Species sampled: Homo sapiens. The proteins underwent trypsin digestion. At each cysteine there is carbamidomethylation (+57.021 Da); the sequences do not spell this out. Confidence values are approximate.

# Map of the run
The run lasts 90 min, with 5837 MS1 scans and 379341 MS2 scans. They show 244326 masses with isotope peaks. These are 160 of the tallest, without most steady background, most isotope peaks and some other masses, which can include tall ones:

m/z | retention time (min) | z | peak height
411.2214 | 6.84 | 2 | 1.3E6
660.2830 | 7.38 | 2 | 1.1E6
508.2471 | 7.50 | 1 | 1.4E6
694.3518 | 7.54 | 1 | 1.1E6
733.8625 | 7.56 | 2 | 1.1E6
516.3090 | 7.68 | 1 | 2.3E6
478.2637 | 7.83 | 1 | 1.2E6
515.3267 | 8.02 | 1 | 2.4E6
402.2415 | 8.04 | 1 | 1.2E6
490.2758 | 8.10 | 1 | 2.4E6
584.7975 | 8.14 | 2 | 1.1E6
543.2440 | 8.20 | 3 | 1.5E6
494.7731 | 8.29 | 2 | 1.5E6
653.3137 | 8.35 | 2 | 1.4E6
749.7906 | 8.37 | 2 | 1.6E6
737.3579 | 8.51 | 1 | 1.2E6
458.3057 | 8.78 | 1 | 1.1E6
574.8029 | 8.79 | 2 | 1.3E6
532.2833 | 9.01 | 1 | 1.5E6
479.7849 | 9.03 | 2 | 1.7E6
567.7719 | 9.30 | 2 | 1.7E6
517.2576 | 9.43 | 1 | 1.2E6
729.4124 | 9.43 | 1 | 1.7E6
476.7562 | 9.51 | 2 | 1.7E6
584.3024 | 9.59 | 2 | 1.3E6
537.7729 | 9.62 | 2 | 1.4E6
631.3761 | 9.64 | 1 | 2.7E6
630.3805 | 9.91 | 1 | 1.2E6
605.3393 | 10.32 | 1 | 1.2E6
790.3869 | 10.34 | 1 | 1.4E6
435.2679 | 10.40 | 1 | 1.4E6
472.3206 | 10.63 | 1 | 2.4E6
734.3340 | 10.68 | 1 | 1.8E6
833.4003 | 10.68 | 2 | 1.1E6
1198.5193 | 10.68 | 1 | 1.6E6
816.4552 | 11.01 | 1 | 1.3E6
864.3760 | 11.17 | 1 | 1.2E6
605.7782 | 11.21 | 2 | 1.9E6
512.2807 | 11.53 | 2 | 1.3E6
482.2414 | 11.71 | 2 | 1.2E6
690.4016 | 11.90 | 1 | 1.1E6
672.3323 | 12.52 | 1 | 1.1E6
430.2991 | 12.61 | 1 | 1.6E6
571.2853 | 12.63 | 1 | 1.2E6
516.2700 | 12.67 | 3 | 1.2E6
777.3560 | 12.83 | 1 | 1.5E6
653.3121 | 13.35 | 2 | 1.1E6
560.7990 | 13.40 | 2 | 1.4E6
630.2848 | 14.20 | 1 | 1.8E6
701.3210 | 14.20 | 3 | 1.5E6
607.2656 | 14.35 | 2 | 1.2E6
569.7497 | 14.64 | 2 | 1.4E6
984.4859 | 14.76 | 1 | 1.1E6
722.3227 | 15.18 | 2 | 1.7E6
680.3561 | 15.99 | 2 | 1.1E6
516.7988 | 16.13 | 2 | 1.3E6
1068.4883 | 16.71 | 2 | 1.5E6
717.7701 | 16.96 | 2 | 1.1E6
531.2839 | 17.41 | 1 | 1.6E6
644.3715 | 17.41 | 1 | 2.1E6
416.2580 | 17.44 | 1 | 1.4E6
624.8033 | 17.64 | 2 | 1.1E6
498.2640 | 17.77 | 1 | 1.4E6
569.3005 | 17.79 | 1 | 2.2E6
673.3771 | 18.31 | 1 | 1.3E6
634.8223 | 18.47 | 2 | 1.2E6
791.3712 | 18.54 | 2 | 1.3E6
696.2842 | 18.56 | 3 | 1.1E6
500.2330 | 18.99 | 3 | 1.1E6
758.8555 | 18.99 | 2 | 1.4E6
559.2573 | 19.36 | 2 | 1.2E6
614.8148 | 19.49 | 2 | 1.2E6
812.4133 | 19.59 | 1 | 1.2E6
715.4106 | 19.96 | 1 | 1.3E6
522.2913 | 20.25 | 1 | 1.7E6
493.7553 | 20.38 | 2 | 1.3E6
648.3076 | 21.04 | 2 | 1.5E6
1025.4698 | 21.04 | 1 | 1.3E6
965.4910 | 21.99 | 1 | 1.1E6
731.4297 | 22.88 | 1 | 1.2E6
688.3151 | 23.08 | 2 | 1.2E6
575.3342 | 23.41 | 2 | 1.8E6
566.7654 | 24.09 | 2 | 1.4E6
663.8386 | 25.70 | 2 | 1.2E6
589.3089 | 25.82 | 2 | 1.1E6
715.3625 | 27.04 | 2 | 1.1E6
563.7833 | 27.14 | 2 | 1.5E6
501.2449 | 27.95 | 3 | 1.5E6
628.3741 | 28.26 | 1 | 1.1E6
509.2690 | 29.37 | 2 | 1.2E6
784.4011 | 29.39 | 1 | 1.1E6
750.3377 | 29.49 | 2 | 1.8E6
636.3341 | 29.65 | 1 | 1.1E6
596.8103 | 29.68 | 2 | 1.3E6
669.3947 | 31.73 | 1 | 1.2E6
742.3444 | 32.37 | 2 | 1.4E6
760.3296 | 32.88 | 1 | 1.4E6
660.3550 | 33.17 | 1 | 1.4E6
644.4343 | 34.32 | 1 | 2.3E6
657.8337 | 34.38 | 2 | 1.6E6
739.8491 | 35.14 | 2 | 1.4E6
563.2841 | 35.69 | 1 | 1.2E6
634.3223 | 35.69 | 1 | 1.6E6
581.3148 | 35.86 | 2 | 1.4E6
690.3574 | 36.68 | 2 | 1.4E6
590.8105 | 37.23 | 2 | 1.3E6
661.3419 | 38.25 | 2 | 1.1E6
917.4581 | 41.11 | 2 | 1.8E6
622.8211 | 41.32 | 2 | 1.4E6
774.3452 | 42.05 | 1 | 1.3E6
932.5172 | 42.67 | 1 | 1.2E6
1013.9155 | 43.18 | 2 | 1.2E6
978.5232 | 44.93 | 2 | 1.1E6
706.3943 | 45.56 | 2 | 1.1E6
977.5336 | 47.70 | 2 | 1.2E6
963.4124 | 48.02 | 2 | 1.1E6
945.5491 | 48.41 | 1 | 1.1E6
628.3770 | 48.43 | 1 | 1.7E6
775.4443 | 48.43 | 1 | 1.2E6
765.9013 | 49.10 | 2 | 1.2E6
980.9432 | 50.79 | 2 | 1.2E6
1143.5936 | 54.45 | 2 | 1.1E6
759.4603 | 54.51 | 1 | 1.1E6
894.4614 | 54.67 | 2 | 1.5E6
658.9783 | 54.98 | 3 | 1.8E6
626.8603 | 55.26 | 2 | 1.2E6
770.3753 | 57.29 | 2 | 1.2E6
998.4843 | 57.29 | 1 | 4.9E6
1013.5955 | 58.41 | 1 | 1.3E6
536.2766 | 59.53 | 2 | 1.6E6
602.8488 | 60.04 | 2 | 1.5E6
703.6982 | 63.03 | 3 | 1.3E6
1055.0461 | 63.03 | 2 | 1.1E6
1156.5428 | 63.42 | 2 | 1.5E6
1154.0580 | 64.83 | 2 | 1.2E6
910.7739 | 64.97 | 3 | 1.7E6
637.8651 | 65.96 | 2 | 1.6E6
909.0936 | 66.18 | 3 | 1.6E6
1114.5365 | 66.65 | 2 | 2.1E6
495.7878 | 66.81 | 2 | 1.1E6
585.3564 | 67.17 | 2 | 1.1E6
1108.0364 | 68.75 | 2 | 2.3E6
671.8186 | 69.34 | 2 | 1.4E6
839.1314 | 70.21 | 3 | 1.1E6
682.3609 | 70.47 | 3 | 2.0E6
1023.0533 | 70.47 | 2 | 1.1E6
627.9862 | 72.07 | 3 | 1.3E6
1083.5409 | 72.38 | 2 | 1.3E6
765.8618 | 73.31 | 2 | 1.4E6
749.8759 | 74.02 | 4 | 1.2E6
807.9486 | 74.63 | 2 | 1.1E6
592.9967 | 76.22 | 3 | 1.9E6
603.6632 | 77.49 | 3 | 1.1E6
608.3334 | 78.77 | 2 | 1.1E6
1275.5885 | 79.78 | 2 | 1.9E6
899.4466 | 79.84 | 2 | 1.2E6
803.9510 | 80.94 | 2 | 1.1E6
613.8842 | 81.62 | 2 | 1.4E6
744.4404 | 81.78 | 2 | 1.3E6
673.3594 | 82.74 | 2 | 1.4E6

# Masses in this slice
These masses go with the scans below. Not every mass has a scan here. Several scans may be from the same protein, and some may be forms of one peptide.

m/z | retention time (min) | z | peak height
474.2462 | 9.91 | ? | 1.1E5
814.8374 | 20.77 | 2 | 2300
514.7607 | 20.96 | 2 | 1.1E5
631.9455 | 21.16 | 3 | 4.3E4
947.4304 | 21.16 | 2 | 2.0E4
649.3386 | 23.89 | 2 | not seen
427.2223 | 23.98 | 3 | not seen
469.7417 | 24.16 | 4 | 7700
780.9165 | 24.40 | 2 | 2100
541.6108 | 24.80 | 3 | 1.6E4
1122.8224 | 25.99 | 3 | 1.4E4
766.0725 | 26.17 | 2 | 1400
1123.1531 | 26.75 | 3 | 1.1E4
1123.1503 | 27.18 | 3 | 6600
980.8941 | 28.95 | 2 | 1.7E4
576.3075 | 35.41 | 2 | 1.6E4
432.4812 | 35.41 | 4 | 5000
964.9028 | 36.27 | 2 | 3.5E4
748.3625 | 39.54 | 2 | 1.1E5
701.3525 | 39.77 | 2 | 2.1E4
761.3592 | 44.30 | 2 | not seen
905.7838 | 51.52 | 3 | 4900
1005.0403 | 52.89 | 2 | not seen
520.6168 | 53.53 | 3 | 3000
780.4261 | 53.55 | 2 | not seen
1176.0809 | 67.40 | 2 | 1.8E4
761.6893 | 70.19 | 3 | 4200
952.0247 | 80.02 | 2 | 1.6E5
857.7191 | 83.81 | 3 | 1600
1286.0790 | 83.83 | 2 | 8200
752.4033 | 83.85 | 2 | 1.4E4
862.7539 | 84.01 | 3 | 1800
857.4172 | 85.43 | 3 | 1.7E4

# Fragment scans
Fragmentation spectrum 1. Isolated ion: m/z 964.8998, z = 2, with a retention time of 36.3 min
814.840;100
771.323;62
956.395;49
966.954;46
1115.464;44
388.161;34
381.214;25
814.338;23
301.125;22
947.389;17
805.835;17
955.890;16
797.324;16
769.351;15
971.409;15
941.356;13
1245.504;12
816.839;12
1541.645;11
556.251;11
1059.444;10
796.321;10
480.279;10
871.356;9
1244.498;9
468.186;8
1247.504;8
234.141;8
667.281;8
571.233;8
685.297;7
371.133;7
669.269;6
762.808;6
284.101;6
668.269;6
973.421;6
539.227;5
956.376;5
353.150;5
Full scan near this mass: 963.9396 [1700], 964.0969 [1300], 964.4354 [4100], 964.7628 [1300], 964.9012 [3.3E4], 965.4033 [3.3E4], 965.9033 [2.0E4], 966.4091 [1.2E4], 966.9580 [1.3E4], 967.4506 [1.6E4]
Peak identities: y2 at 234.141, y3 at 381.214, y4 at 480.279, y6 at 769.351, y8 at 971.409, y10 at 1115.464, y11 at 1244.498, y14 at 1541.645, y14(2+) at 771.323, y15(2+) at 814.840, b2 at 301.125, b3 at 388.161, b5 at 556.251, b6 at 685.297, b7 at 814.338, b8 at 871.356, y14-17(2+) at 762.808, y15-18(2+) at 805.835, b2-17 at 284.101, b3-17 at 371.133, b4-17 at 468.186, b5-17 at 539.227, b6-18 at 667.281, b6-17 at 668.269, b7-18 at 796.321, b9-17 at 941.356, precursor-18(2+) at 955.890, precursor-17(2+) at 956.395, internal-PAEEGS at 571.233, y11 13C at 1245.504
Proposed peptide: WNSPAEEGSSDCEVFSK
Probability: 99%
Alternative assignments: none found
Protein: Heat shock 70 kDa protein 4 (HSPA4, P34932)

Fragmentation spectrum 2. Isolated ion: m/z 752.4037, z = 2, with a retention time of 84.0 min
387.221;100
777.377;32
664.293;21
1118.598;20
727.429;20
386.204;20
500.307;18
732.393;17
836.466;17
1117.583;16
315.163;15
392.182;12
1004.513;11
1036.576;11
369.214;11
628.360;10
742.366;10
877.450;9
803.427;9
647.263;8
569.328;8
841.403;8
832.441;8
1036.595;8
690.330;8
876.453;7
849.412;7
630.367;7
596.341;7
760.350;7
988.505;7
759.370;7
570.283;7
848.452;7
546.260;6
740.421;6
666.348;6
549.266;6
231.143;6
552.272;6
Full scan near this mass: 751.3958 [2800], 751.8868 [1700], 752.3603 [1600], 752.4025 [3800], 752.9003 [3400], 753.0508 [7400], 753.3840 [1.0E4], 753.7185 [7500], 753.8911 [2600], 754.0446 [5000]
Peak identities: y4 at 387.221, y5 at 500.307, y6 at 628.360, y7 at 727.429, y10 at 1118.598, b3 at 315.163, b4 at 386.204, b5 at 549.266, b6 at 664.293, b7 at 777.377, b8 at 876.453, b9 at 1004.513, b10 at 1117.583, y4-18 at 369.214, b6-17 at 647.263, b7-18 at 759.370, b7-17 at 760.350, a8 at 848.452, internal-YDI at 392.182
Proposed peptide: SNLAYDIVQLPTGL
Probability: 99%
Alternative assignments: none found
Protein: Heat shock 70 kDa protein 4 (HSPA4, P34932)

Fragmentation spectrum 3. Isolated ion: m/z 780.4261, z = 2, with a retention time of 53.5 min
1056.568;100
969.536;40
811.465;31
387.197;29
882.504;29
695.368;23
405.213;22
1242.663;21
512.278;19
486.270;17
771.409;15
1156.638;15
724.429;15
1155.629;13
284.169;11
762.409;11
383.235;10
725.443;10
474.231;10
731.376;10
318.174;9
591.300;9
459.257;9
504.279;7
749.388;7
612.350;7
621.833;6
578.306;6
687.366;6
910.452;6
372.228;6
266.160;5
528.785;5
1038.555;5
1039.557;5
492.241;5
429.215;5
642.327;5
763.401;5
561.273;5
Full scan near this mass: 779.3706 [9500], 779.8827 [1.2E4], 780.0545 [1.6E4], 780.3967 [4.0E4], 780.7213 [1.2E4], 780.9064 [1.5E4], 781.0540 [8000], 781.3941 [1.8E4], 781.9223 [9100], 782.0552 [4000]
Peak identities: y2 at 284.169, y3 at 383.235, y4 at 512.278, y6 at 724.429, y7 at 811.465, y8 at 882.504, y9 at 969.536, y10 at 1056.568, y10(2+) at 528.785, y11 at 1155.629, y12 at 1242.663, y12(2+) at 621.833, y13(2+) at 695.368, b3 at 318.174, b4 at 405.213, b5 at 504.279, b6 at 591.300, b8 at 749.388, y2-18 at 266.160, y10-18 at 1038.555, y10-17 at 1039.557, b4-18 at 387.197, b5-18 at 486.270, b8-18 at 731.376, precursor-18(2+) at 771.409, y11 13C at 1156.638
Proposed peptide: GIFSVSSASLVEVHK
Probability: 99%
Alternative assignments: none found
Protein: Heat shock 70 kDa protein 4 (HSPA4, P34932)

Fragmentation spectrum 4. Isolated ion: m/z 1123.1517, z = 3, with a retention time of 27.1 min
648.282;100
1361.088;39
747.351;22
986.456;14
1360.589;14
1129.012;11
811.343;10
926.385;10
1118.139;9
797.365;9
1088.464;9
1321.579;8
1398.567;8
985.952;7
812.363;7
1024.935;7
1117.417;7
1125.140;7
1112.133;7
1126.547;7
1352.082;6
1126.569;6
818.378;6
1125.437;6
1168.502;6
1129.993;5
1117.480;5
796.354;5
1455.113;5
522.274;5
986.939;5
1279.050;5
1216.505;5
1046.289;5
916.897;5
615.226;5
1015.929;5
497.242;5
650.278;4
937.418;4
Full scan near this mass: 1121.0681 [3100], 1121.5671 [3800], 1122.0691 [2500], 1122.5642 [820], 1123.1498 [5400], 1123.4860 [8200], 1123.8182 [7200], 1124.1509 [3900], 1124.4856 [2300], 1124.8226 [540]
Peak identities: y6 at 648.282, y7 at 747.351, y8 at 818.378, y16(2+) at 796.354, y19(2+) at 937.418, y20(2+) at 985.952, y23(2+) at 1129.012, y26(2+) at 1279.050, b6 at 615.226, b8 at 811.343, b9 at 926.385, b12 at 1168.502, precursor-17(3+) at 1117.480, y20(2+) 13C at 986.456
Proposed peptide: NAEQN(deam)GPVDGQGDNPGPQAAEQGTDTAVPSDSDK
Probability: 75%
Alternative assignments: N(deam)AEQNGPVDGQGDNPGPQAAEQGTDTAVPSDSDK 10%
Protein: Heat shock 70 kDa protein 4 (HSPA4, P34932)

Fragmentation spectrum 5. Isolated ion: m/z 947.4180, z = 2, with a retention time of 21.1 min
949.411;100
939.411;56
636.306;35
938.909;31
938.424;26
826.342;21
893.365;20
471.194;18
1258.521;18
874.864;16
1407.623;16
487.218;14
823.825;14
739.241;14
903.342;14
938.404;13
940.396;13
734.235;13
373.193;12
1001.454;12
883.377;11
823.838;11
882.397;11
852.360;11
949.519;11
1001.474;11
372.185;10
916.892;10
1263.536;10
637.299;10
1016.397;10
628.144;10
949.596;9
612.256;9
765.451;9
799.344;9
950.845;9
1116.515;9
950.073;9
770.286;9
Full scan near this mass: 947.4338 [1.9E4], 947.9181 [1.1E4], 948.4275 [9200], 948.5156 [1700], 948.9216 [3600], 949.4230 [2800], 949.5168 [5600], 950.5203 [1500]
Peak identities: y6 at 636.306, y9 at 1001.474, y10 at 1116.515, y12 at 1407.623, y14(2+) at 826.342, b3 at 372.185, b4 at 487.218, b7 at 893.365, b10 at 1258.521, b14(2+) at 823.838, precursor-18(2+) at 938.404, precursor-17(2+) at 938.909, precursor-17(2+) 13C at 939.411
Proposed peptide: NKEDQYDHLDAADMTK
Probability: 90%
Alternative assignments: none found
Protein: Heat shock 70 kDa protein 4 (HSPA4, P34932)

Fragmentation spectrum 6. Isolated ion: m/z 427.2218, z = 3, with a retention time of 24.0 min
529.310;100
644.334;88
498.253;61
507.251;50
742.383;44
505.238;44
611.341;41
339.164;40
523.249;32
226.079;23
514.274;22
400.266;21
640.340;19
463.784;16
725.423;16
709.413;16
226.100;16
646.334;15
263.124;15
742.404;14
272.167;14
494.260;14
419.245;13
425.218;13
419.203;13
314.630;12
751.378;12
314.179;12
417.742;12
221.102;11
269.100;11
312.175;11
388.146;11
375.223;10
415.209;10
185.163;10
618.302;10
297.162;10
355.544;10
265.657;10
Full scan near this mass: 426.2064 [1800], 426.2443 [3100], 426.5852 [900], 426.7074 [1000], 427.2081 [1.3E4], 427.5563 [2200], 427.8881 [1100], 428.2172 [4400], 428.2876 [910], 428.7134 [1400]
Peak identities: y2 at 272.167, y3 at 400.266, y4 at 529.310, y5 at 644.334, b2 at 226.079, b3 at 339.164, b5 at 523.249, b5-18 at 505.238
Proposed peptide: QD(-h2o)LPSLDEKPR
Probability: 60%
Alternative assignments: QDLPS(-h2o)LDEKPR 25%
Protein: Heat shock protein 105 kDa (HSPH1, Q92598)

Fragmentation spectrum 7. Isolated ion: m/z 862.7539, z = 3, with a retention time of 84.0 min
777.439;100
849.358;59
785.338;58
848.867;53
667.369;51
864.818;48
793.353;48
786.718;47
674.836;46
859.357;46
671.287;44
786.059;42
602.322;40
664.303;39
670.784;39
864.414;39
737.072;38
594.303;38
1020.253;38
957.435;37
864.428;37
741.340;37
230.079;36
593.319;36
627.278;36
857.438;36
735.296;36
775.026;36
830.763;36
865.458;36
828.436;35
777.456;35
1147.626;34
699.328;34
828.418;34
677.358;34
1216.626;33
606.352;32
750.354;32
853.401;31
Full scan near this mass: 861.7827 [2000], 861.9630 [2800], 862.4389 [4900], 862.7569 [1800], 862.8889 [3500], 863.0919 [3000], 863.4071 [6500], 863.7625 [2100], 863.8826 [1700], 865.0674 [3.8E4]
Peak identities: y7 at 777.456, y10 at 1147.626, y12(2+) at 667.369, y20(3+) at 786.059, b10(2+) at 627.278, b11(2+) at 670.784, b14(2+) at 848.867, b11(2+) 13C at 671.287
Proposed peptide: VMYM(ox)GEEHLFSVEQITAMLLTK
Probability: 40%
Alternative assignments: VM(ox)YMGEEHLFSVEQITAMLLTK 20%
Protein: Heat shock protein 105 kDa (HSPH1, Q92598), if the peptide is right

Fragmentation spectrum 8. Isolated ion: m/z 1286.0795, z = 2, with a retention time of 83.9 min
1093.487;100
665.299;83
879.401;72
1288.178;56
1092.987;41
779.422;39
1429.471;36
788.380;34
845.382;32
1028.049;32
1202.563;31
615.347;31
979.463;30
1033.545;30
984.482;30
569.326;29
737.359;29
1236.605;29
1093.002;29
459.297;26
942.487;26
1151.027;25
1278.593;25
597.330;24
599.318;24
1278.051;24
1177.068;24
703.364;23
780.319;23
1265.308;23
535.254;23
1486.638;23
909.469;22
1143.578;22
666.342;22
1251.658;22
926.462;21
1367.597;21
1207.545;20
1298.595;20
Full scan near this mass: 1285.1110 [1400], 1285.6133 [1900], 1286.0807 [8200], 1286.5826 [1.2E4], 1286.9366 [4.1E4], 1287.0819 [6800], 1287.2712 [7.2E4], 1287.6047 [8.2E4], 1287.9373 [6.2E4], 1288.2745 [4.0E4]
Peak identities: y6 at 665.299, y8 at 879.401, y10 at 1093.487, y11 at 1207.545, y19(2+) at 1092.987, b6 at 597.330, b7-18 at 666.342, b8-18 at 779.422, a6 at 569.326
Proposed peptide: ASDLPLSIECFMNDVDVSGTMNR
Probability: 90%
Alternative assignments: none found
Protein: Heat shock 70 kDa protein 4 (HSPA4, P34932)

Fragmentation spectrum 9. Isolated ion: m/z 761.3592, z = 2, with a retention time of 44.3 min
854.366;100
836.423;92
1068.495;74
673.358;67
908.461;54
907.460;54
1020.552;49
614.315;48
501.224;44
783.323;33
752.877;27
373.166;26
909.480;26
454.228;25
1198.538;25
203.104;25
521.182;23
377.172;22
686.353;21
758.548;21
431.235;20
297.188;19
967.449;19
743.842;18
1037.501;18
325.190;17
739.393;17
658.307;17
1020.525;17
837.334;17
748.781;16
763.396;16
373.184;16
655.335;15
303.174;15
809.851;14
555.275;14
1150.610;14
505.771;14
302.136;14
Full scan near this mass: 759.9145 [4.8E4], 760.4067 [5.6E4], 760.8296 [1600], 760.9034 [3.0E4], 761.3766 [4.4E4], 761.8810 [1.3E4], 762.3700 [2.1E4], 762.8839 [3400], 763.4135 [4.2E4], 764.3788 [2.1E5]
Peak identities: y3 at 377.172, y6 at 783.323, y7 at 854.366, y8 at 967.449, y9 at 1068.495, b4 at 325.190, b5 at 454.228, b6 at 555.275, b8 at 739.393, y7-17 at 837.334, b9-17 at 836.423
Proposed peptide: (+26)-AGGIETIANEYSDR
Probability: 35%
Alternative assignments: none found
Protein: Heat shock 70 kDa protein 4 (HSPA4, P34932), if the peptide is right

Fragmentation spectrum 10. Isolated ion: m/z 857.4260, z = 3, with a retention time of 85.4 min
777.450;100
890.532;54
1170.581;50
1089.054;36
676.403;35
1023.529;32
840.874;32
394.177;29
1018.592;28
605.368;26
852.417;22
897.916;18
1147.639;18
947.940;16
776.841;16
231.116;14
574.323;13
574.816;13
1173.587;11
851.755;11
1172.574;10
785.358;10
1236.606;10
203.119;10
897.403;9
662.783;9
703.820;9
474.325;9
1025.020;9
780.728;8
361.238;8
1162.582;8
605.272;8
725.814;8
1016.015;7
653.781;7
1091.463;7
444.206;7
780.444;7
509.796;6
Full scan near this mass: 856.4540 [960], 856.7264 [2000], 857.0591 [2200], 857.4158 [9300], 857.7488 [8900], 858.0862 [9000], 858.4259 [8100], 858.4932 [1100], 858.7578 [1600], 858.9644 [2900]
Peak identities: y3 at 361.238, y4 at 474.325, y5 at 605.368, y6 at 676.403, y7 at 777.450, y8 at 890.532, y9 at 1018.592, y9(2+) at 509.796, y10 at 1147.639, y10(2+) at 574.323, y18(2+) at 1023.529, y19(2+) at 1089.054, y20(2+) at 1170.581, b2 at 231.116, b3 at 394.177, b11(2+) at 662.783, b13(2+) at 776.841, b14(2+) at 840.874, b15(2+) at 897.403, b16(2+) at 947.940, b11-18(2+) at 653.781, a2 at 203.119, precursor-17(3+) at 851.755, internal-SVEQ at 444.206
Proposed peptide: VMYMGEEHLFSVEQITAMLLTK
Probability: 99%
Alternative assignments: none found
Protein: Heat shock protein 105 kDa (HSPH1, Q92598)

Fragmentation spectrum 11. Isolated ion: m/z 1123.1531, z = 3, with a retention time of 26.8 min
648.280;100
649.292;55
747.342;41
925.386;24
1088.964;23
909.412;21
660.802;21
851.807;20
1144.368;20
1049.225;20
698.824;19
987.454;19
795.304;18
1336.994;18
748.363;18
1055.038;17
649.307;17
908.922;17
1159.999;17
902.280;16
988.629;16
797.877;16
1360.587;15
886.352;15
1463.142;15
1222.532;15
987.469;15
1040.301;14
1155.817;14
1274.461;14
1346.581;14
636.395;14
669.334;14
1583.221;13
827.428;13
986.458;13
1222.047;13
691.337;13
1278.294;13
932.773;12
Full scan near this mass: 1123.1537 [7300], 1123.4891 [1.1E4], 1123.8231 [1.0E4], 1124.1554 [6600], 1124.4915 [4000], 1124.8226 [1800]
Peak identities: y6 at 648.280, y7 at 747.342, y13(2+) at 660.802, y18(2+) at 908.922, y30(2+) at 1463.142
Proposed peptide: NAEQN(deam)GPVDGQGDNPGPQAAEQGTDTAVPSDSDK
Probability: 25%
Alternative assignments: NAEQNGPVDGQGDNPGPQ(deam)AAEQGTDTAVPSDSDK 10%; NAEQNGPVDGQGDNPGPQAAEQGTDTAVPSDSDK isolated at M+1 10%; NAEQNGPVDGQGDNPGPQAAEQ(deam)GTDTAVPSDSDK 5%
Protein: Heat shock 70 kDa protein 4 (HSPA4, P34932), if the peptide is right

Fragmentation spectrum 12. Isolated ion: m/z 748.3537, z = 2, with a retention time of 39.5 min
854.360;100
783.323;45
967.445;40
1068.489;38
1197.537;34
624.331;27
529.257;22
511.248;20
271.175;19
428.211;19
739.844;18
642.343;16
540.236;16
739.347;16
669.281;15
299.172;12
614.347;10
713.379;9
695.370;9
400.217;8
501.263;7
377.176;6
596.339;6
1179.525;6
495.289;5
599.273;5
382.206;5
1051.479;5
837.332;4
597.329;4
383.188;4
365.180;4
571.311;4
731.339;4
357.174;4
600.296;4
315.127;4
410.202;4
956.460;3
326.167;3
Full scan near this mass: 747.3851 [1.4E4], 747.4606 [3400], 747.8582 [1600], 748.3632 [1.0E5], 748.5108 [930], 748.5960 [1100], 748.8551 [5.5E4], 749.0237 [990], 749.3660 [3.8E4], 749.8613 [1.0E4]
Peak identities: y3 at 377.176, y4 at 540.236, y5 at 669.281, y6 at 783.323, y7 at 854.360, y8 at 967.445, y9 at 1068.489, y10 at 1197.537, y10(2+) at 599.273, b4 at 299.172, b5 at 428.211, b6 at 529.257, b7 at 642.343, b8 at 713.379, b10 at 956.460, y7-17 at 837.332, y10-18 at 1179.525, b5-18 at 410.202, b6-18 at 511.248, b7-18 at 624.331, b8-18 at 695.370, a4 at 271.175, a5 at 400.217, a6 at 501.263, a7 at 614.347, precursor-18(2+) at 739.347, precursor-17(2+) at 739.844, internal-ANE at 315.127, internal-GGIE at 357.174
Proposed peptide: AGGIETIANEYSDR
Probability: 99%
Alternative assignments: none found
Protein: Heat shock 70 kDa protein 4 (HSPA4, P34932)

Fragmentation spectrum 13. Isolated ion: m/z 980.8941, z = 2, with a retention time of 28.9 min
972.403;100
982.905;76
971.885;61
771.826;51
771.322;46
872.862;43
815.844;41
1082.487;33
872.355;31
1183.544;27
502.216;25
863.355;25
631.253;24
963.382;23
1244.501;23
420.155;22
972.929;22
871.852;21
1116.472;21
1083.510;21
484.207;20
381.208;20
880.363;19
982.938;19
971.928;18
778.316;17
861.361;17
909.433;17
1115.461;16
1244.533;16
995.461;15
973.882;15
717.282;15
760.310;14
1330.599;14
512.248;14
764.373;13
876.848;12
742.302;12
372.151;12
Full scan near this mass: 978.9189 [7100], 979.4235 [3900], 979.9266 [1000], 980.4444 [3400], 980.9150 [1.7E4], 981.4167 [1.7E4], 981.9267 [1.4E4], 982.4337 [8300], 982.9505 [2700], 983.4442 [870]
Peak identities: y3 at 381.208, y10 at 1115.461, y11 at 1244.501, y14(2+) at 771.322, y16(2+) at 871.852, b3 at 420.155, b6 at 717.282, y16-17(2+) at 863.355, precursor-18(2+) at 971.885, y14(2+) 13C at 771.826, y16(2+) 13C at 872.355, y16(2+) 13C2 at 872.862, y10 13C at 1116.472
Proposed peptide: W(diox)NSPAEEGSSDCEVFSK
Probability: 40%
Alternative assignments: none found
Protein: Heat shock 70 kDa protein 4 (HSPA4, P34932), if the peptide is right

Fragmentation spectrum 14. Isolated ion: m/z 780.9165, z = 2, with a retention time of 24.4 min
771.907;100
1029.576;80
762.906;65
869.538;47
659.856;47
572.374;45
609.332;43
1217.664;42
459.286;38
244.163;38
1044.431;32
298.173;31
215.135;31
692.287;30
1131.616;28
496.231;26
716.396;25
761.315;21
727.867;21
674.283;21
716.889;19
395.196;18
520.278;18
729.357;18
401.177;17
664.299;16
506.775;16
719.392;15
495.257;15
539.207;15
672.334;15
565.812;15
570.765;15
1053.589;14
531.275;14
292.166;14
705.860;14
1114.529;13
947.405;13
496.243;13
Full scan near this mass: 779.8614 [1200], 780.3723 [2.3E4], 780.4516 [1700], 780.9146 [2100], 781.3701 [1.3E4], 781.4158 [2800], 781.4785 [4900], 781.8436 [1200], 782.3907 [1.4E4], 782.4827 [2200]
Peak identities: y2 at 244.163, y4 at 459.286, y5 at 572.374, y8 at 869.538, y9 at 1029.576, y10(2+) at 565.812, y11 at 1217.664, y11(2+) at 609.332, y12(2+) at 659.856, y13(2+) at 716.396, b6 at 692.287, y9-17(2+) at 506.775, b6-18 at 674.283, b7-18 at 761.315, a6 at 664.299, precursor-18(2+) at 771.907, internal-SPI at 298.173
Proposed peptide: ELTSTCSPIISKPK
Probability: 99%
Alternative assignments: none found
Protein: Heat shock 70 kDa protein 4 (HSPA4, P34932)

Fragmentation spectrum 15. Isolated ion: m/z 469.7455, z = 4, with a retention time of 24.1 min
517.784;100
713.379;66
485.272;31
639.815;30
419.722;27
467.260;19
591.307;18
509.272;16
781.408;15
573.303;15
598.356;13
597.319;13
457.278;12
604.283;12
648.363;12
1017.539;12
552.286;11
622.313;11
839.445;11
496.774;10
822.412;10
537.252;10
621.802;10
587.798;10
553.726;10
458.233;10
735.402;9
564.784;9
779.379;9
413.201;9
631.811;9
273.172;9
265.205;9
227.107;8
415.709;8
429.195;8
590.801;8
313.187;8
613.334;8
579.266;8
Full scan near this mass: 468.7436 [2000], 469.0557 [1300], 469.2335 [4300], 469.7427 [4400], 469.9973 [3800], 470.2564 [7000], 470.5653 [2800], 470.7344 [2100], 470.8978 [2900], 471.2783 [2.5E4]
Peak identities: y6(2+) at 419.722, y8(2+) at 517.784, y10(2+) at 639.815, b5 at 485.272, b6 at 598.356, b7 at 713.379, b12(2+) at 631.811, y4-17 at 597.319, y8-17 at 1017.539, y8-17(2+) at 509.272, y9-18(2+) at 573.303, b5-18 at 467.260, b8-17(2+) at 413.201, a5 at 457.278, internal-ALDE at 429.195
Proposed peptide: KPTSALDEPVSHWRPR
Probability: 90%
Alternative assignments: none found
Protein: Lipid scramblase CLPTM1L (CLPTM1L, Q96KA5)

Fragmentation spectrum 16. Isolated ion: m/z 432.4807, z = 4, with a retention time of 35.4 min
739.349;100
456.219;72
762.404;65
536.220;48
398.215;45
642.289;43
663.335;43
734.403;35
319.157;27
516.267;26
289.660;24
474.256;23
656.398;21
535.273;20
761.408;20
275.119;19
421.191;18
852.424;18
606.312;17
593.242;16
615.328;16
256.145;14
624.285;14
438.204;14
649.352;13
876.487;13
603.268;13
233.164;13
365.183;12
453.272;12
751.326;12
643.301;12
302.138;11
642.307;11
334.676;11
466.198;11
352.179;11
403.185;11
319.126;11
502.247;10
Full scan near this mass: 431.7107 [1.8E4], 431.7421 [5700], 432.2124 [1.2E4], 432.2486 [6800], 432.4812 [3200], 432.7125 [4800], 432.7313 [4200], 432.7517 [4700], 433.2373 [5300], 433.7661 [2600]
Peak identities: y3 at 319.157, y4 at 456.219, y5 at 642.307, y6 at 739.349, y7 at 852.424, b13(2+) at 762.404, y3-17 at 302.138, y4-18 at 438.204, y5-18 at 624.285, a2 at 233.164, internal-FLH at 398.215, internal-HHAG at 403.185, internal-FLHH at 535.273, internal-PWHD at 536.220, internal-PWHDG at 593.242
Proposed peptide: IFLHHAGVLPWHDGK
Probability: 90%
Alternative assignments: none found
Protein: Lipid scramblase CLPTM1L (CLPTM1L, Q96KA5)

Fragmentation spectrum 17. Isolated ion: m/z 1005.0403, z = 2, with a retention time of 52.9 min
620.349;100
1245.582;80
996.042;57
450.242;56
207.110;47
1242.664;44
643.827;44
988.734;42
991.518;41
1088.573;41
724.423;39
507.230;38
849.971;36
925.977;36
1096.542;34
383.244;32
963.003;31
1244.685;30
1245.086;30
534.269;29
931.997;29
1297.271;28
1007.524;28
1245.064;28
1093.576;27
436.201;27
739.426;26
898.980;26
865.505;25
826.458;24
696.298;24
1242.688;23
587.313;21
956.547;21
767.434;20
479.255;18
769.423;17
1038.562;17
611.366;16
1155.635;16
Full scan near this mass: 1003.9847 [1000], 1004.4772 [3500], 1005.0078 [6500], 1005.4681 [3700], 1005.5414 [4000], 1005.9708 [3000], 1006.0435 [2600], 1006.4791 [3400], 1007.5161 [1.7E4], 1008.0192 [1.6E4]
Compared with scan 3, this peptide measures about 449.23 Da heavier. The peaks in common include that scan's y3, y6, y11 and y12.
Peak identities: y3 at 383.244, y6 at 724.423, y11 at 1155.635, y12 at 1242.664, b4 at 450.242, b6 at 620.349, b7 at 767.434, b18(2+) at 931.997, y10-18 at 1038.562, a7 at 739.426, precursor-18(2+) at 996.042
Proposed peptide: VNVHGIFSVSSASLVEVHK
Probability: 90%
Alternative assignments: none found
Protein: Heat shock 70 kDa protein 4 (HSPA4, P34932)

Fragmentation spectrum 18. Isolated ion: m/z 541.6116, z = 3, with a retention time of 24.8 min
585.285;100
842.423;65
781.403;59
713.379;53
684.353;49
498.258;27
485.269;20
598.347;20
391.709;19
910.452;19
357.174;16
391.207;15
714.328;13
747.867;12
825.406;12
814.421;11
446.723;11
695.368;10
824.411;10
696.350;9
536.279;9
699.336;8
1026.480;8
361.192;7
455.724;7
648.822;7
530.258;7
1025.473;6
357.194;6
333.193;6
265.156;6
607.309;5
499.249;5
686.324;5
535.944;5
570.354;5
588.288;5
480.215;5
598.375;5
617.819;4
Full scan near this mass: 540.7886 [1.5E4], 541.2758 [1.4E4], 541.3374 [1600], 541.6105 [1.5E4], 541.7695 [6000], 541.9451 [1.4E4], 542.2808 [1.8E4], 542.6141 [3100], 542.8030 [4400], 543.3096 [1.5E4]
Relative to scan 15, this peptide measures about 253.14 Da lighter. Shared peaks include that scan's b5, b6 and b7. Moved by the same mass, divided by the ion's charge: scan 15's y8(2+) to 391.207 (y6(2+) here).
Peak identities: y2 at 361.192, y3 at 498.258, y4 at 585.285, y5 at 684.353, y6 at 781.403, y6(2+) at 391.207, y7 at 910.452, y7(2+) at 455.724, y8 at 1025.473, y11(2+) at 648.822, y12(2+) at 699.336, y13(2+) at 747.867, b5 at 485.269, b6 at 598.347, b7 at 713.379, b7(2+) at 357.194, b8 at 842.423, y7-18(2+) at 446.723, b7-18 at 695.368, b7-17 at 696.350, b8-18 at 824.411, b8-17 at 825.406, a6 at 570.354, a8 at 814.421, precursor-17(3+) at 535.944, internal-PTSA at 357.174, precursor-17(3+) 13C at 536.279, y8 13C at 1026.480
Proposed peptide: KPTSALDEPVSHWR
Probability: 99%
Alternative assignments: none found
Protein: Lipid scramblase CLPTM1L (CLPTM1L, Q96KA5)

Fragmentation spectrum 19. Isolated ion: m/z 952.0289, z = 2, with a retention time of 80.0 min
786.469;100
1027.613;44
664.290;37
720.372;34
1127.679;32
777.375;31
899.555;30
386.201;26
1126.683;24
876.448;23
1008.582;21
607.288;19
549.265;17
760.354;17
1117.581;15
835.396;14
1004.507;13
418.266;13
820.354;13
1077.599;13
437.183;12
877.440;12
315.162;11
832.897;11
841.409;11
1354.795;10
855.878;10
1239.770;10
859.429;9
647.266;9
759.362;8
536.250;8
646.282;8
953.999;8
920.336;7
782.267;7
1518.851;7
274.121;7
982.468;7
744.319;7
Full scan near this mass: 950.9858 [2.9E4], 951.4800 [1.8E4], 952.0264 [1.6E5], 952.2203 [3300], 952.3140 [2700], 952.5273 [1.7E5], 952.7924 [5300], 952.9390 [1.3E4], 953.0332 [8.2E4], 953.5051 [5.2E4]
Compared with scan 2, this peptide measures about 399.25 Da heavier. Recurring here: scan 2's b3, b4, b5, b6, b7, b8, b9 and b10. Moved by the same mass: scan 2's y4 to 786.469 (y8 here), y5 to 899.555 (y9 here), y6 to 1027.613 (y10 here), y7 to 1126.683 (y11 here).
Peak identities: y4 at 418.266, y8 at 786.469, y9 at 899.555, y10 at 1027.613, y11 at 1126.683, y12 at 1239.770, y13 at 1354.795, b3 at 315.162, b4 at 386.201, b5 at 549.265, b6 at 664.290, b7 at 777.375, b8 at 876.448, b9 at 1004.507, b10 at 1117.581, b6-18 at 646.282, b6-17 at 647.266, b7-18 at 759.362, b7-17 at 760.354, b8-17 at 859.429, y11 13C at 1127.679
Proposed peptide: SNLAYDIVQLPTGLTGIK
Probability: 99%
Alternative assignments: none found
Protein: Heat shock 70 kDa protein 4 (HSPA4, P34932)

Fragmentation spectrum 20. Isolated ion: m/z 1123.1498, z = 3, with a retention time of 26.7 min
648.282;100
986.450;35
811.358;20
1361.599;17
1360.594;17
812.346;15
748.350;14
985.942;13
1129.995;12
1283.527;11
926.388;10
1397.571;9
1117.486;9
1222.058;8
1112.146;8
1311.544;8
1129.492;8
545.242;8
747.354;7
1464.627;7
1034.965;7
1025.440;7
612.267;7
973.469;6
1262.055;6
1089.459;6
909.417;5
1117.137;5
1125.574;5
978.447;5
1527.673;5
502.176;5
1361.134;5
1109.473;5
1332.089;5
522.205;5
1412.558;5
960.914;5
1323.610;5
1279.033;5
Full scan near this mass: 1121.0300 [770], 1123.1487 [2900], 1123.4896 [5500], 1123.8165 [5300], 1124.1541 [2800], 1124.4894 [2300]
Peak identities: y6 at 648.282, y7 at 747.354, y20(2+) at 985.942, y26(2+) at 1279.033, b8 at 811.358, b9 at 926.388, b13 at 1283.527, b14 at 1397.571, precursor-18(3+) at 1117.137, precursor-17(3+) at 1117.486, internal-PSDSD at 502.176
Proposed peptide: NAEQN(deam)GPVDGQGDNPGPQAAEQGTDTAVPSDSDK
Probability: 50%
Alternative assignments: N(deam)AEQNGPVDGQGDNPGPQAAEQGTDTAVPSDSDK 5%
Protein: Heat shock 70 kDa protein 4 (HSPA4, P34932), if the peptide is right

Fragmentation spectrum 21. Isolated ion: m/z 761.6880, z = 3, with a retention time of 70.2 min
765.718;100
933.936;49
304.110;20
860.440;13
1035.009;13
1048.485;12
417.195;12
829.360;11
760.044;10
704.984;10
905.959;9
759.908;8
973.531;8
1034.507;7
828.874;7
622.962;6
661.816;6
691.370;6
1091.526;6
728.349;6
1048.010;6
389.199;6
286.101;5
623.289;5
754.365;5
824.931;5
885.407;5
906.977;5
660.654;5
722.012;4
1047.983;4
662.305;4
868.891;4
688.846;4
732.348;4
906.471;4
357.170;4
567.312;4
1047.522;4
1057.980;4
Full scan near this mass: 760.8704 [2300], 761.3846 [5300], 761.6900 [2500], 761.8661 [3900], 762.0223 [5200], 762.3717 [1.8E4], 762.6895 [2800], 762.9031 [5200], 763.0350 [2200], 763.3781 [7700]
Peak identities: y14(2+) at 828.874, y15(2+) at 885.407, y16(2+) at 933.936, y17(3+) at 660.654, y18(2+) at 1047.983, b3 at 304.110, b4 at 417.195, b3-18 at 286.101, a4 at 389.199, internal-PLNIE at 567.312
Proposed peptide: STDLPLNIECFMNDKDVSGK
Probability: 90%
Alternative assignments: none found
Protein: Heat shock protein 105 kDa (HSPH1, Q92598)

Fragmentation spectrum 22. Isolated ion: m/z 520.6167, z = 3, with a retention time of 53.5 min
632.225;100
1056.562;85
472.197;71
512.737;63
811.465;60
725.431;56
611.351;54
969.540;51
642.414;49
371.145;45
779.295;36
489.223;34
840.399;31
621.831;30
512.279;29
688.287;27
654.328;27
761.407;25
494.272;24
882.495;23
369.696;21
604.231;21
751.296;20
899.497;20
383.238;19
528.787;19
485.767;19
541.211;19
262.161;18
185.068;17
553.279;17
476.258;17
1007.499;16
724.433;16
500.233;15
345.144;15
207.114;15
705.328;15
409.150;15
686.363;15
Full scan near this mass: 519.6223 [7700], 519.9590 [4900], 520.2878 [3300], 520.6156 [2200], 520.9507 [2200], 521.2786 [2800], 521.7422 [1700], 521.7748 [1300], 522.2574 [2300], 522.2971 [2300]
Same neutral mass as scan 3, in a different charge state and at about the same time. The peaks in common include scan 3's y4, y6, y7, y8, y9, y10, y10(2+) and y12(2+).
Peak identities: y3 at 383.238, y4 at 512.279, y5 at 611.351, y6 at 724.433, y7 at 811.465, y8 at 882.495, y9 at 969.540, y10 at 1056.562, y10(2+) at 528.787, y12(2+) at 621.831, y4-18 at 494.272, y9-18(2+) at 476.258, y13-18(2+) at 686.363
Proposed peptide: GIFSVSSASLVEVHK
Probability: 99%
Alternative assignments: none found
Protein: Heat shock 70 kDa protein 4 (HSPA4, P34932)

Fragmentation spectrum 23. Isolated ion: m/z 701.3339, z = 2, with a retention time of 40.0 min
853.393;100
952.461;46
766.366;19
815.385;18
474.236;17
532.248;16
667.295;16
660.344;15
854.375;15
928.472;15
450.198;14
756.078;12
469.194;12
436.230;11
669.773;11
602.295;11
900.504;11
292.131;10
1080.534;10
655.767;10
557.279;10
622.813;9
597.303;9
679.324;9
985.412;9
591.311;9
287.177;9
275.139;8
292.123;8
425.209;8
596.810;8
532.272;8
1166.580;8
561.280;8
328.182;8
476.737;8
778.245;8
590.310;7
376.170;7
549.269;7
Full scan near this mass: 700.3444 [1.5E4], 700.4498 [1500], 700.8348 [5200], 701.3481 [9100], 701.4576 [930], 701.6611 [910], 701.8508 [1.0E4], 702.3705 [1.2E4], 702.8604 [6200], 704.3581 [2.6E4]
Peak identities: y3 at 436.230, y5 at 667.295, y6 at 766.366, y7 at 853.393, y8 at 952.461, y8(2+) at 476.737, y9 at 1080.534, b4 at 450.198, b5 at 549.269, b5-17 at 532.248, internal-YQ at 292.131
Proposed peptide: SAYQVSVCAFNR
Probability: 99%
Alternative assignments: none found
Protein: Heat shock 70 kDa protein 4 (HSPA4, P34932)

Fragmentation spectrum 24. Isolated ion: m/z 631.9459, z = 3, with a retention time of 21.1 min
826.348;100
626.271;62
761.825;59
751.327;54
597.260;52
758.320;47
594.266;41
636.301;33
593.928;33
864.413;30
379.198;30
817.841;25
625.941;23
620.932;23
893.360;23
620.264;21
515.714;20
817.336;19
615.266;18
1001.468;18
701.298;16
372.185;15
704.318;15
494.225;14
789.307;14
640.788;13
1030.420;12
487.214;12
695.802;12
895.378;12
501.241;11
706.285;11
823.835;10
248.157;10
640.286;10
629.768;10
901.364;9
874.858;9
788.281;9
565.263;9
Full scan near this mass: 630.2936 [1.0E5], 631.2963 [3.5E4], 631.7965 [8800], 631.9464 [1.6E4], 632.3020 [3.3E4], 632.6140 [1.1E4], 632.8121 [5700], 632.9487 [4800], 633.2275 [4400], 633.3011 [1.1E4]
The same neutral mass as scan 5, in a different charge state and at about the same time. Recurring here: that scan's b3, b4, b7, b14(2+), y6, y9 and y14(2+).
Peak identities: y2 at 248.157, y3 at 379.198, y4 at 494.225, y5 at 565.263, y6 at 636.301, y7 at 751.327, y8 at 864.413, y9 at 1001.468, y9(2+) at 501.241, y11(2+) at 640.286, y12(2+) at 704.318, y13(2+) at 761.825, y14(2+) at 826.348, y15(3+) at 593.928, b3 at 372.185, b4 at 487.214, b5 at 615.266, b7 at 893.360, b8 at 1030.420, b8(2+) at 515.714, b10(2+) at 629.768, b13(2+) at 758.320, b14(2+) at 823.835, y12-17(2+) at 695.802, y14-18(2+) at 817.336, y14-17(2+) at 817.841, b5-18 at 597.260, precursor-18(3+) at 625.941, precursor-17(3+) at 626.271, y15(3+) 13C at 594.266, y11(2+) 13C at 640.788
Proposed peptide: NKEDQYDHLDAADMTK
Probability: 99%
Alternative assignments: none found
Protein: Heat shock 70 kDa protein 4 (HSPA4, P34932)

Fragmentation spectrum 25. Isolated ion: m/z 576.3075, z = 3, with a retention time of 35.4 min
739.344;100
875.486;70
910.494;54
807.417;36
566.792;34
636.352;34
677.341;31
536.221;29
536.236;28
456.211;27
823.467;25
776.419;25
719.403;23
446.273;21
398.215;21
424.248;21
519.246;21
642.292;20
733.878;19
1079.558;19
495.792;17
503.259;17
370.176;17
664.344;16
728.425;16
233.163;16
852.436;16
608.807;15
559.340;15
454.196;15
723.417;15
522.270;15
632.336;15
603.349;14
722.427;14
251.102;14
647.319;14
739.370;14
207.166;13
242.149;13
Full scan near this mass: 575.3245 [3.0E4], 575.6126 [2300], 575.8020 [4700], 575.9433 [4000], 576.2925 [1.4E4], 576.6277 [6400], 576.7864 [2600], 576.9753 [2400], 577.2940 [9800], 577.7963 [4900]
Same neutral mass as scan 16, in a different charge state and at about the same time. The peaks in common include scan 16's y4, y5, y6 and y7.
Peak identities: y4 at 456.211, y5 at 642.292, y6 at 739.344, y6(2+) at 370.176, y7 at 852.436, y10 at 1079.558, y11(2+) at 608.807, y12(2+) at 677.341, y13(2+) at 733.878, y14(2+) at 807.417, b6 at 719.403, b7 at 776.419, b8 at 875.486, b11(2+) at 636.352, a2 at 233.163, internal-FLH at 398.215, internal-PWHD at 536.221
Proposed peptide: IFLHHAGVLPWHDGK
Probability: 99%
Alternative assignments: none found
Protein: Lipid scramblase CLPTM1L (CLPTM1L, Q96KA5)

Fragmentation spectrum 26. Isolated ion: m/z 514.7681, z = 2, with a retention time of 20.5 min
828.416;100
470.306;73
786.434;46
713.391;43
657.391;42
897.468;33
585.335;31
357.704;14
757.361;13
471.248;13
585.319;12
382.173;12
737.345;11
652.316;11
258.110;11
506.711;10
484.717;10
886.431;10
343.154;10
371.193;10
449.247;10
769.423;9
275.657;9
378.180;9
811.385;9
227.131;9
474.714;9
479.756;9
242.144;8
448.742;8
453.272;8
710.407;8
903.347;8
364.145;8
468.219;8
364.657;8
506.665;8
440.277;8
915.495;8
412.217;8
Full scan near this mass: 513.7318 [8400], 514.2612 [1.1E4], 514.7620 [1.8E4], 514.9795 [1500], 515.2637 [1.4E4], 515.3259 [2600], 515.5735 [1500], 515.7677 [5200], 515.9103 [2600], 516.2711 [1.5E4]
Peak identities: y4 at 470.306, y5 at 585.335, y6 at 713.391, y7 at 828.416, y8(2+) at 471.248, y7-17 at 811.385, b7-18 at 737.345
Proposed peptide: SLDQDPVVR
Probability: 95%
Alternative assignments: none found
Protein: Heat shock protein 105 kDa (HSPH1, Q92598)

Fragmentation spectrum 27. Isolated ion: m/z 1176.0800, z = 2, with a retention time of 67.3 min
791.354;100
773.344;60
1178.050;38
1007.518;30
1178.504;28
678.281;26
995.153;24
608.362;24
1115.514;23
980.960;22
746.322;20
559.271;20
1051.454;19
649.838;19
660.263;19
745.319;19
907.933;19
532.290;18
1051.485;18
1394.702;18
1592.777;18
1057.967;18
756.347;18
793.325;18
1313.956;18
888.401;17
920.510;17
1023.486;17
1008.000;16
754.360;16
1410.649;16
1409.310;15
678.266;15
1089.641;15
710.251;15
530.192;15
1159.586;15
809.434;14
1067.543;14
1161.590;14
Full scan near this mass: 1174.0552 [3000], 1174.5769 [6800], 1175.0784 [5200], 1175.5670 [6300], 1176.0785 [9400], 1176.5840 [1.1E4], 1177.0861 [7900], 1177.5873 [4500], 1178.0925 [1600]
Peak identities: y8 at 920.510, y18(2+) at 1007.518, b6 at 678.266, b7 at 791.354, b8 at 888.401, b9 at 1051.485, b6-18 at 660.263, b7-18 at 773.344
Proposed peptide: YSSPQDLPYPDPAIAQFSVQK
Probability: 65%
Alternative assignments: none found
Protein: Heat shock 70 kDa protein 4 (HSPA4, P34932), if the peptide is right

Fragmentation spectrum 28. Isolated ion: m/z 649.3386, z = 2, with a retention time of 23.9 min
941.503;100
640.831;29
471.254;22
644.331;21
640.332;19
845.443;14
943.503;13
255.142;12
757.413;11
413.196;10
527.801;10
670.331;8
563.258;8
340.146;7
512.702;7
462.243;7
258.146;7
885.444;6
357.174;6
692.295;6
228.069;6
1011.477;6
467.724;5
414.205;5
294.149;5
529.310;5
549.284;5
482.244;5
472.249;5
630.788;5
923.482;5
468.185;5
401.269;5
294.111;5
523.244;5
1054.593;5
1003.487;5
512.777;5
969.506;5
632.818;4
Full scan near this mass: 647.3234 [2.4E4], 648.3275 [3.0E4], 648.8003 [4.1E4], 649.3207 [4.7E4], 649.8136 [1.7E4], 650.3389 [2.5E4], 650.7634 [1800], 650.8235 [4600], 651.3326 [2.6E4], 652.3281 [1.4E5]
Peak identities: y4 at 529.310, y5 at 644.331, y6 at 757.413, y8 at 941.503, y8(2+) at 471.254, y9 at 1054.593, y9(2+) at 527.801, b3 at 357.174, y2-17 at 255.142, y8-18 at 923.482, y8-18(2+) at 462.243, b3-17 at 340.146, b5-18 at 523.244, precursor-18(2+) at 640.332, precursor-17(2+) at 640.831, internal-EK at 258.146
Proposed peptide: QDLPSLDEKPR
Probability: 99%
Alternative assignments: none found
Protein: Heat shock protein 105 kDa (HSPH1, Q92598)

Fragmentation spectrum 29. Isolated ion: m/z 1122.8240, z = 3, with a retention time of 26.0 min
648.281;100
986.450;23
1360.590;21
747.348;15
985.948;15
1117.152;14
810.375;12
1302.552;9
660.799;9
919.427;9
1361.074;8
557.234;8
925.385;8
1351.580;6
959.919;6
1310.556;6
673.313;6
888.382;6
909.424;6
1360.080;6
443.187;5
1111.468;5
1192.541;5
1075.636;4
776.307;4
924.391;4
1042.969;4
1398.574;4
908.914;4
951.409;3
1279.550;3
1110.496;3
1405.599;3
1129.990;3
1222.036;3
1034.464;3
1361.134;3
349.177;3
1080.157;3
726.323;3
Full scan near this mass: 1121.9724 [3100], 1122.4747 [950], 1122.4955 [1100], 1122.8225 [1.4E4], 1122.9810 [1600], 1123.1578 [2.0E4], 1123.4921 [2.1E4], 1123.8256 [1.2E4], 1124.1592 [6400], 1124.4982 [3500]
Peak identities: y3 at 349.177, y6 at 648.281, y7 at 747.348, y9 at 919.427, y10 at 1034.464, y12 at 1192.541, y13(2+) at 660.799, y18(2+) at 908.914, y20(2+) at 985.948, y21(2+) at 1042.969, y29(2+) at 1405.599, b4 at 443.187, b5 at 557.234, b8 at 810.375, b9 at 925.385, b11 at 1110.496, precursor-17(3+) at 1117.152, y18(2+) 13C at 909.424, y20(2+) 13C at 986.450
Proposed peptide: NAEQNGPVDGQGDNPGPQAAEQGTDTAVPSDSDK
Probability: 90%
Alternative assignments: none found
Protein: Heat shock 70 kDa protein 4 (HSPA4, P34932)

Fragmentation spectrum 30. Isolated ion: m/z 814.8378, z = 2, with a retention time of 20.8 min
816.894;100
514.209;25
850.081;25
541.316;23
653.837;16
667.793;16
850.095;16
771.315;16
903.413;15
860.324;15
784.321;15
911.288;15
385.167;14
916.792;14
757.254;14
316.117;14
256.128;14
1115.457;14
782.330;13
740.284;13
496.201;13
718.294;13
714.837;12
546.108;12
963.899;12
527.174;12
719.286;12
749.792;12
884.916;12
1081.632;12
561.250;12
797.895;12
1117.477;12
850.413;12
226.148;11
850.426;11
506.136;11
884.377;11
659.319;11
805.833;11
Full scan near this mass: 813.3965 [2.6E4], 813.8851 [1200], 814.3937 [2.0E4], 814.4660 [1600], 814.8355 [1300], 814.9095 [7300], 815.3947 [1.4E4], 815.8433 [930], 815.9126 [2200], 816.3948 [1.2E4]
Relative to scan 1, the neutral mass is about 300.12 Da lighter. Shared peaks include that scan's y10 and y14(2+). Moved by the same mass: scan 1's b5 to 256.128 (b3 here), b6 to 385.167 (b4 here), b7 to 514.209 (b5 here).
Peak identities: y7 at 884.377, y10 at 1115.457, y14(2+) at 771.315, b3 at 256.128, b4 at 385.167, b5 at 514.209, b9 at 860.324, b5-18 at 496.201, precursor-18(2+) at 805.833
Proposed peptide: SPAEEGSSDCEVFSK
Probability: 90%
Alternative assignments: none found
Protein: Heat shock 70 kDa protein 4 (HSPA4, P34932)

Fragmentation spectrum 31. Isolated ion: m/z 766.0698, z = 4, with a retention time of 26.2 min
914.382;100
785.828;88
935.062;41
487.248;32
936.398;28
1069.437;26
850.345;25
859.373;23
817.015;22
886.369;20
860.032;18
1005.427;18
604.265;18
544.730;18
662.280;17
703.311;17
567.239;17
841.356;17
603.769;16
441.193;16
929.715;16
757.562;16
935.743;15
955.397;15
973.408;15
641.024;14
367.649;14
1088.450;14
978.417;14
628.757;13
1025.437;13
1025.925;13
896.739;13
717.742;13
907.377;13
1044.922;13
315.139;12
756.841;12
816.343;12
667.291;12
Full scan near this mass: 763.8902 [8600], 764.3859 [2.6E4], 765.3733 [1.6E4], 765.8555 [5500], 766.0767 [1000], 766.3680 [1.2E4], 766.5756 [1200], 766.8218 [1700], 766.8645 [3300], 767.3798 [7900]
Peak identities: y4 at 487.248, y13(2+) at 785.828, y14(2+) at 850.345, y14(3+) at 567.239, y16(2+) at 914.382, y18(2+) at 1044.922, y23(3+) at 896.739, y24(3+) at 935.062, b7 at 859.373, b8 at 973.408, b7-18 at 841.356, b8-18 at 955.397, b9-18 at 1069.437
Proposed peptide: EEDLEDKNNFGAEPPHQN(deam)GECYPNEK
Probability: 85%
Alternative assignments: EEDLEDKNNFGAEPPHQ(deam)NGECYPNEK 5%
Protein: Heat shock protein 105 kDa (HSPH1, Q92598)

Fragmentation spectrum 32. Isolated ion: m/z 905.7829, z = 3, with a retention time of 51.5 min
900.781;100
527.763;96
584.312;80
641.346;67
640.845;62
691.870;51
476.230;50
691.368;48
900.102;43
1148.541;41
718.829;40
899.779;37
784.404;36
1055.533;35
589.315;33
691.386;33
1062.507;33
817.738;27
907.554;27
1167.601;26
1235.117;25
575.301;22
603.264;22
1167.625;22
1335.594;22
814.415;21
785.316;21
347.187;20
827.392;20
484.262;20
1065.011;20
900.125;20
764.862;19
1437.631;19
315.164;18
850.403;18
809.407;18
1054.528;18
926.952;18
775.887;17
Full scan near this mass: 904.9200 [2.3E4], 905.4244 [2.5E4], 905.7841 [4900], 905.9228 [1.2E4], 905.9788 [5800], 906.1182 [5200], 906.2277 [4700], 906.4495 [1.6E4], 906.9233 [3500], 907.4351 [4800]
Peak identities: y3 at 347.187, y4 at 476.230, y5 at 589.315, y10 at 1148.541, y22(2+) at 1235.117, b7 at 827.392, b9 at 1054.528, b9(2+) at 527.763, b10 at 1167.601, b10(2+) at 584.312, b11(2+) at 640.845, b12(2+) at 691.368, b14(2+) at 784.404, y19-18(2+) at 1065.011, b10-18(2+) at 575.301, b14-17(2+) at 775.887, b17-18(2+) at 926.952, precursor-18(3+) at 899.779, precursor-17(3+) at 900.102, b11(2+) 13C at 641.346, b12(2+) 13C at 691.870
Proposed peptide: M(ox)VPKPEEINLLTGESDTQQIEAEK
Probability: 85%
Alternative assignments: none found
Protein: Lipid scramblase CLPTM1L (CLPTM1L, Q96KA5)

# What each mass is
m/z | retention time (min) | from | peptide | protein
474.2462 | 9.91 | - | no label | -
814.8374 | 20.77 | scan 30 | SPAEEGSSDCEVFSK | HSPA4
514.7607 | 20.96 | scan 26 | SLDQDPVVR | HSPH1
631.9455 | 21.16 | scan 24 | NKEDQYDHLDAADMTK | HSPA4
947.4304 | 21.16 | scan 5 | NKEDQYDHLDAADMTK | HSPA4
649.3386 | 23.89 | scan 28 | QDLPSLDEKPR | HSPH1
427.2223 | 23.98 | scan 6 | QD(-h2o)LPSLDEKPR (site uncertain) | HSPH1
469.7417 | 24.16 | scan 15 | KPTSALDEPVSHWRPR | CLPTM1L
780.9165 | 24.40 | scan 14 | ELTSTCSPIISKPK | HSPA4
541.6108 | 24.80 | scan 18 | KPTSALDEPVSHWR | CLPTM1L
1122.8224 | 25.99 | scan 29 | NAEQNGPVDGQGDNPGPQAAEQGTDTAVPSDSDK | HSPA4
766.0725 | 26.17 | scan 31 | EEDLEDKNNFGAEPPHQN(deam)GECYPNEK (site uncertain) | HSPH1
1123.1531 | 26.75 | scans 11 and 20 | NAEQN(deam)GPVDGQGDNPGPQAAEQGTDTAVPSDSDK (uncertain) | HSPA4, if the peptide is right
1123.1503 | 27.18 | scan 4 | NAEQN(deam)GPVDGQGDNPGPQAAEQGTDTAVPSDSDK (site uncertain) | HSPA4
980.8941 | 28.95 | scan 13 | W(diox)NSPAEEGSSDCEVFSK (only a guess) | HSPA4, if the peptide is right
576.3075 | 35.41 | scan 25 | IFLHHAGVLPWHDGK | CLPTM1L
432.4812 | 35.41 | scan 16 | IFLHHAGVLPWHDGK | CLPTM1L
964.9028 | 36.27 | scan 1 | WNSPAEEGSSDCEVFSK | HSPA4
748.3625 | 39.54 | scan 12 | AGGIETIANEYSDR | HSPA4
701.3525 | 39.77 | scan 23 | SAYQVSVCAFNR | HSPA4
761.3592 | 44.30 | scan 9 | (+26)-AGGIETIANEYSDR (only a guess) | HSPA4, if the peptide is right
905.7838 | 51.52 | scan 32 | M(ox)VPKPEEINLLTGESDTQQIEAEK | CLPTM1L
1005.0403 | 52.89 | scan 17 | VNVHGIFSVSSASLVEVHK | HSPA4
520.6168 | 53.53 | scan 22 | GIFSVSSASLVEVHK | HSPA4
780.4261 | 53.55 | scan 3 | GIFSVSSASLVEVHK | HSPA4
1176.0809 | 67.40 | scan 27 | YSSPQDLPYPDPAIAQFSVQK (uncertain) | HSPA4, if the peptide is right
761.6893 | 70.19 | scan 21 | STDLPLNIECFMNDKDVSGK | HSPH1
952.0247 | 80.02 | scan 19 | SNLAYDIVQLPTGLTGIK | HSPA4
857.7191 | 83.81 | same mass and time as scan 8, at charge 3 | ASDLPLSIECFMNDVDVSGTMNR | HSPA4
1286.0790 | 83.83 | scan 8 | ASDLPLSIECFMNDVDVSGTMNR | HSPA4
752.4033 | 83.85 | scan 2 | SNLAYDIVQLPTGL | HSPA4
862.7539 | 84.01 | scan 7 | VMYM(ox)GEEHLFSVEQITAMLLTK (only a guess) | HSPH1, if the peptide is right
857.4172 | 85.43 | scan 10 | VMYMGEEHLFSVEQITAMLLTK | HSPH1

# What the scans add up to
- Scans 1, 2, 3, 4, 5, 8, 12, 14, 17, 19, 22, 23, 24, 29 and 30: 12 peptides of Heat shock 70 kDa protein 4 (HSPA4, P34932). These scans cover residues 20-33, 85-102, 206-217, 281-303, 406-422, 484-502, 718-733, 774-787 and 799-832 of its 840 residues. Scans 9, 11, 13, 20 and 27 may belong here too.
- Scans 6, 10, 21, 26, 28 and 31: 5 peptides of Heat shock protein 105 kDa (HSPH1, Q92598). These scans cover residues 103-124, 186-196, 281-300, 773-781 and 825-850 of its 858 residues. Scan 7 may belong here too.
- Scans 15, 16, 18, 25 and 32: 4 peptides of Lipid scramblase CLPTM1L (CLPTM1L, Q96KA5). These scans cover residues 108-122 and 134-173 of its 538 residues.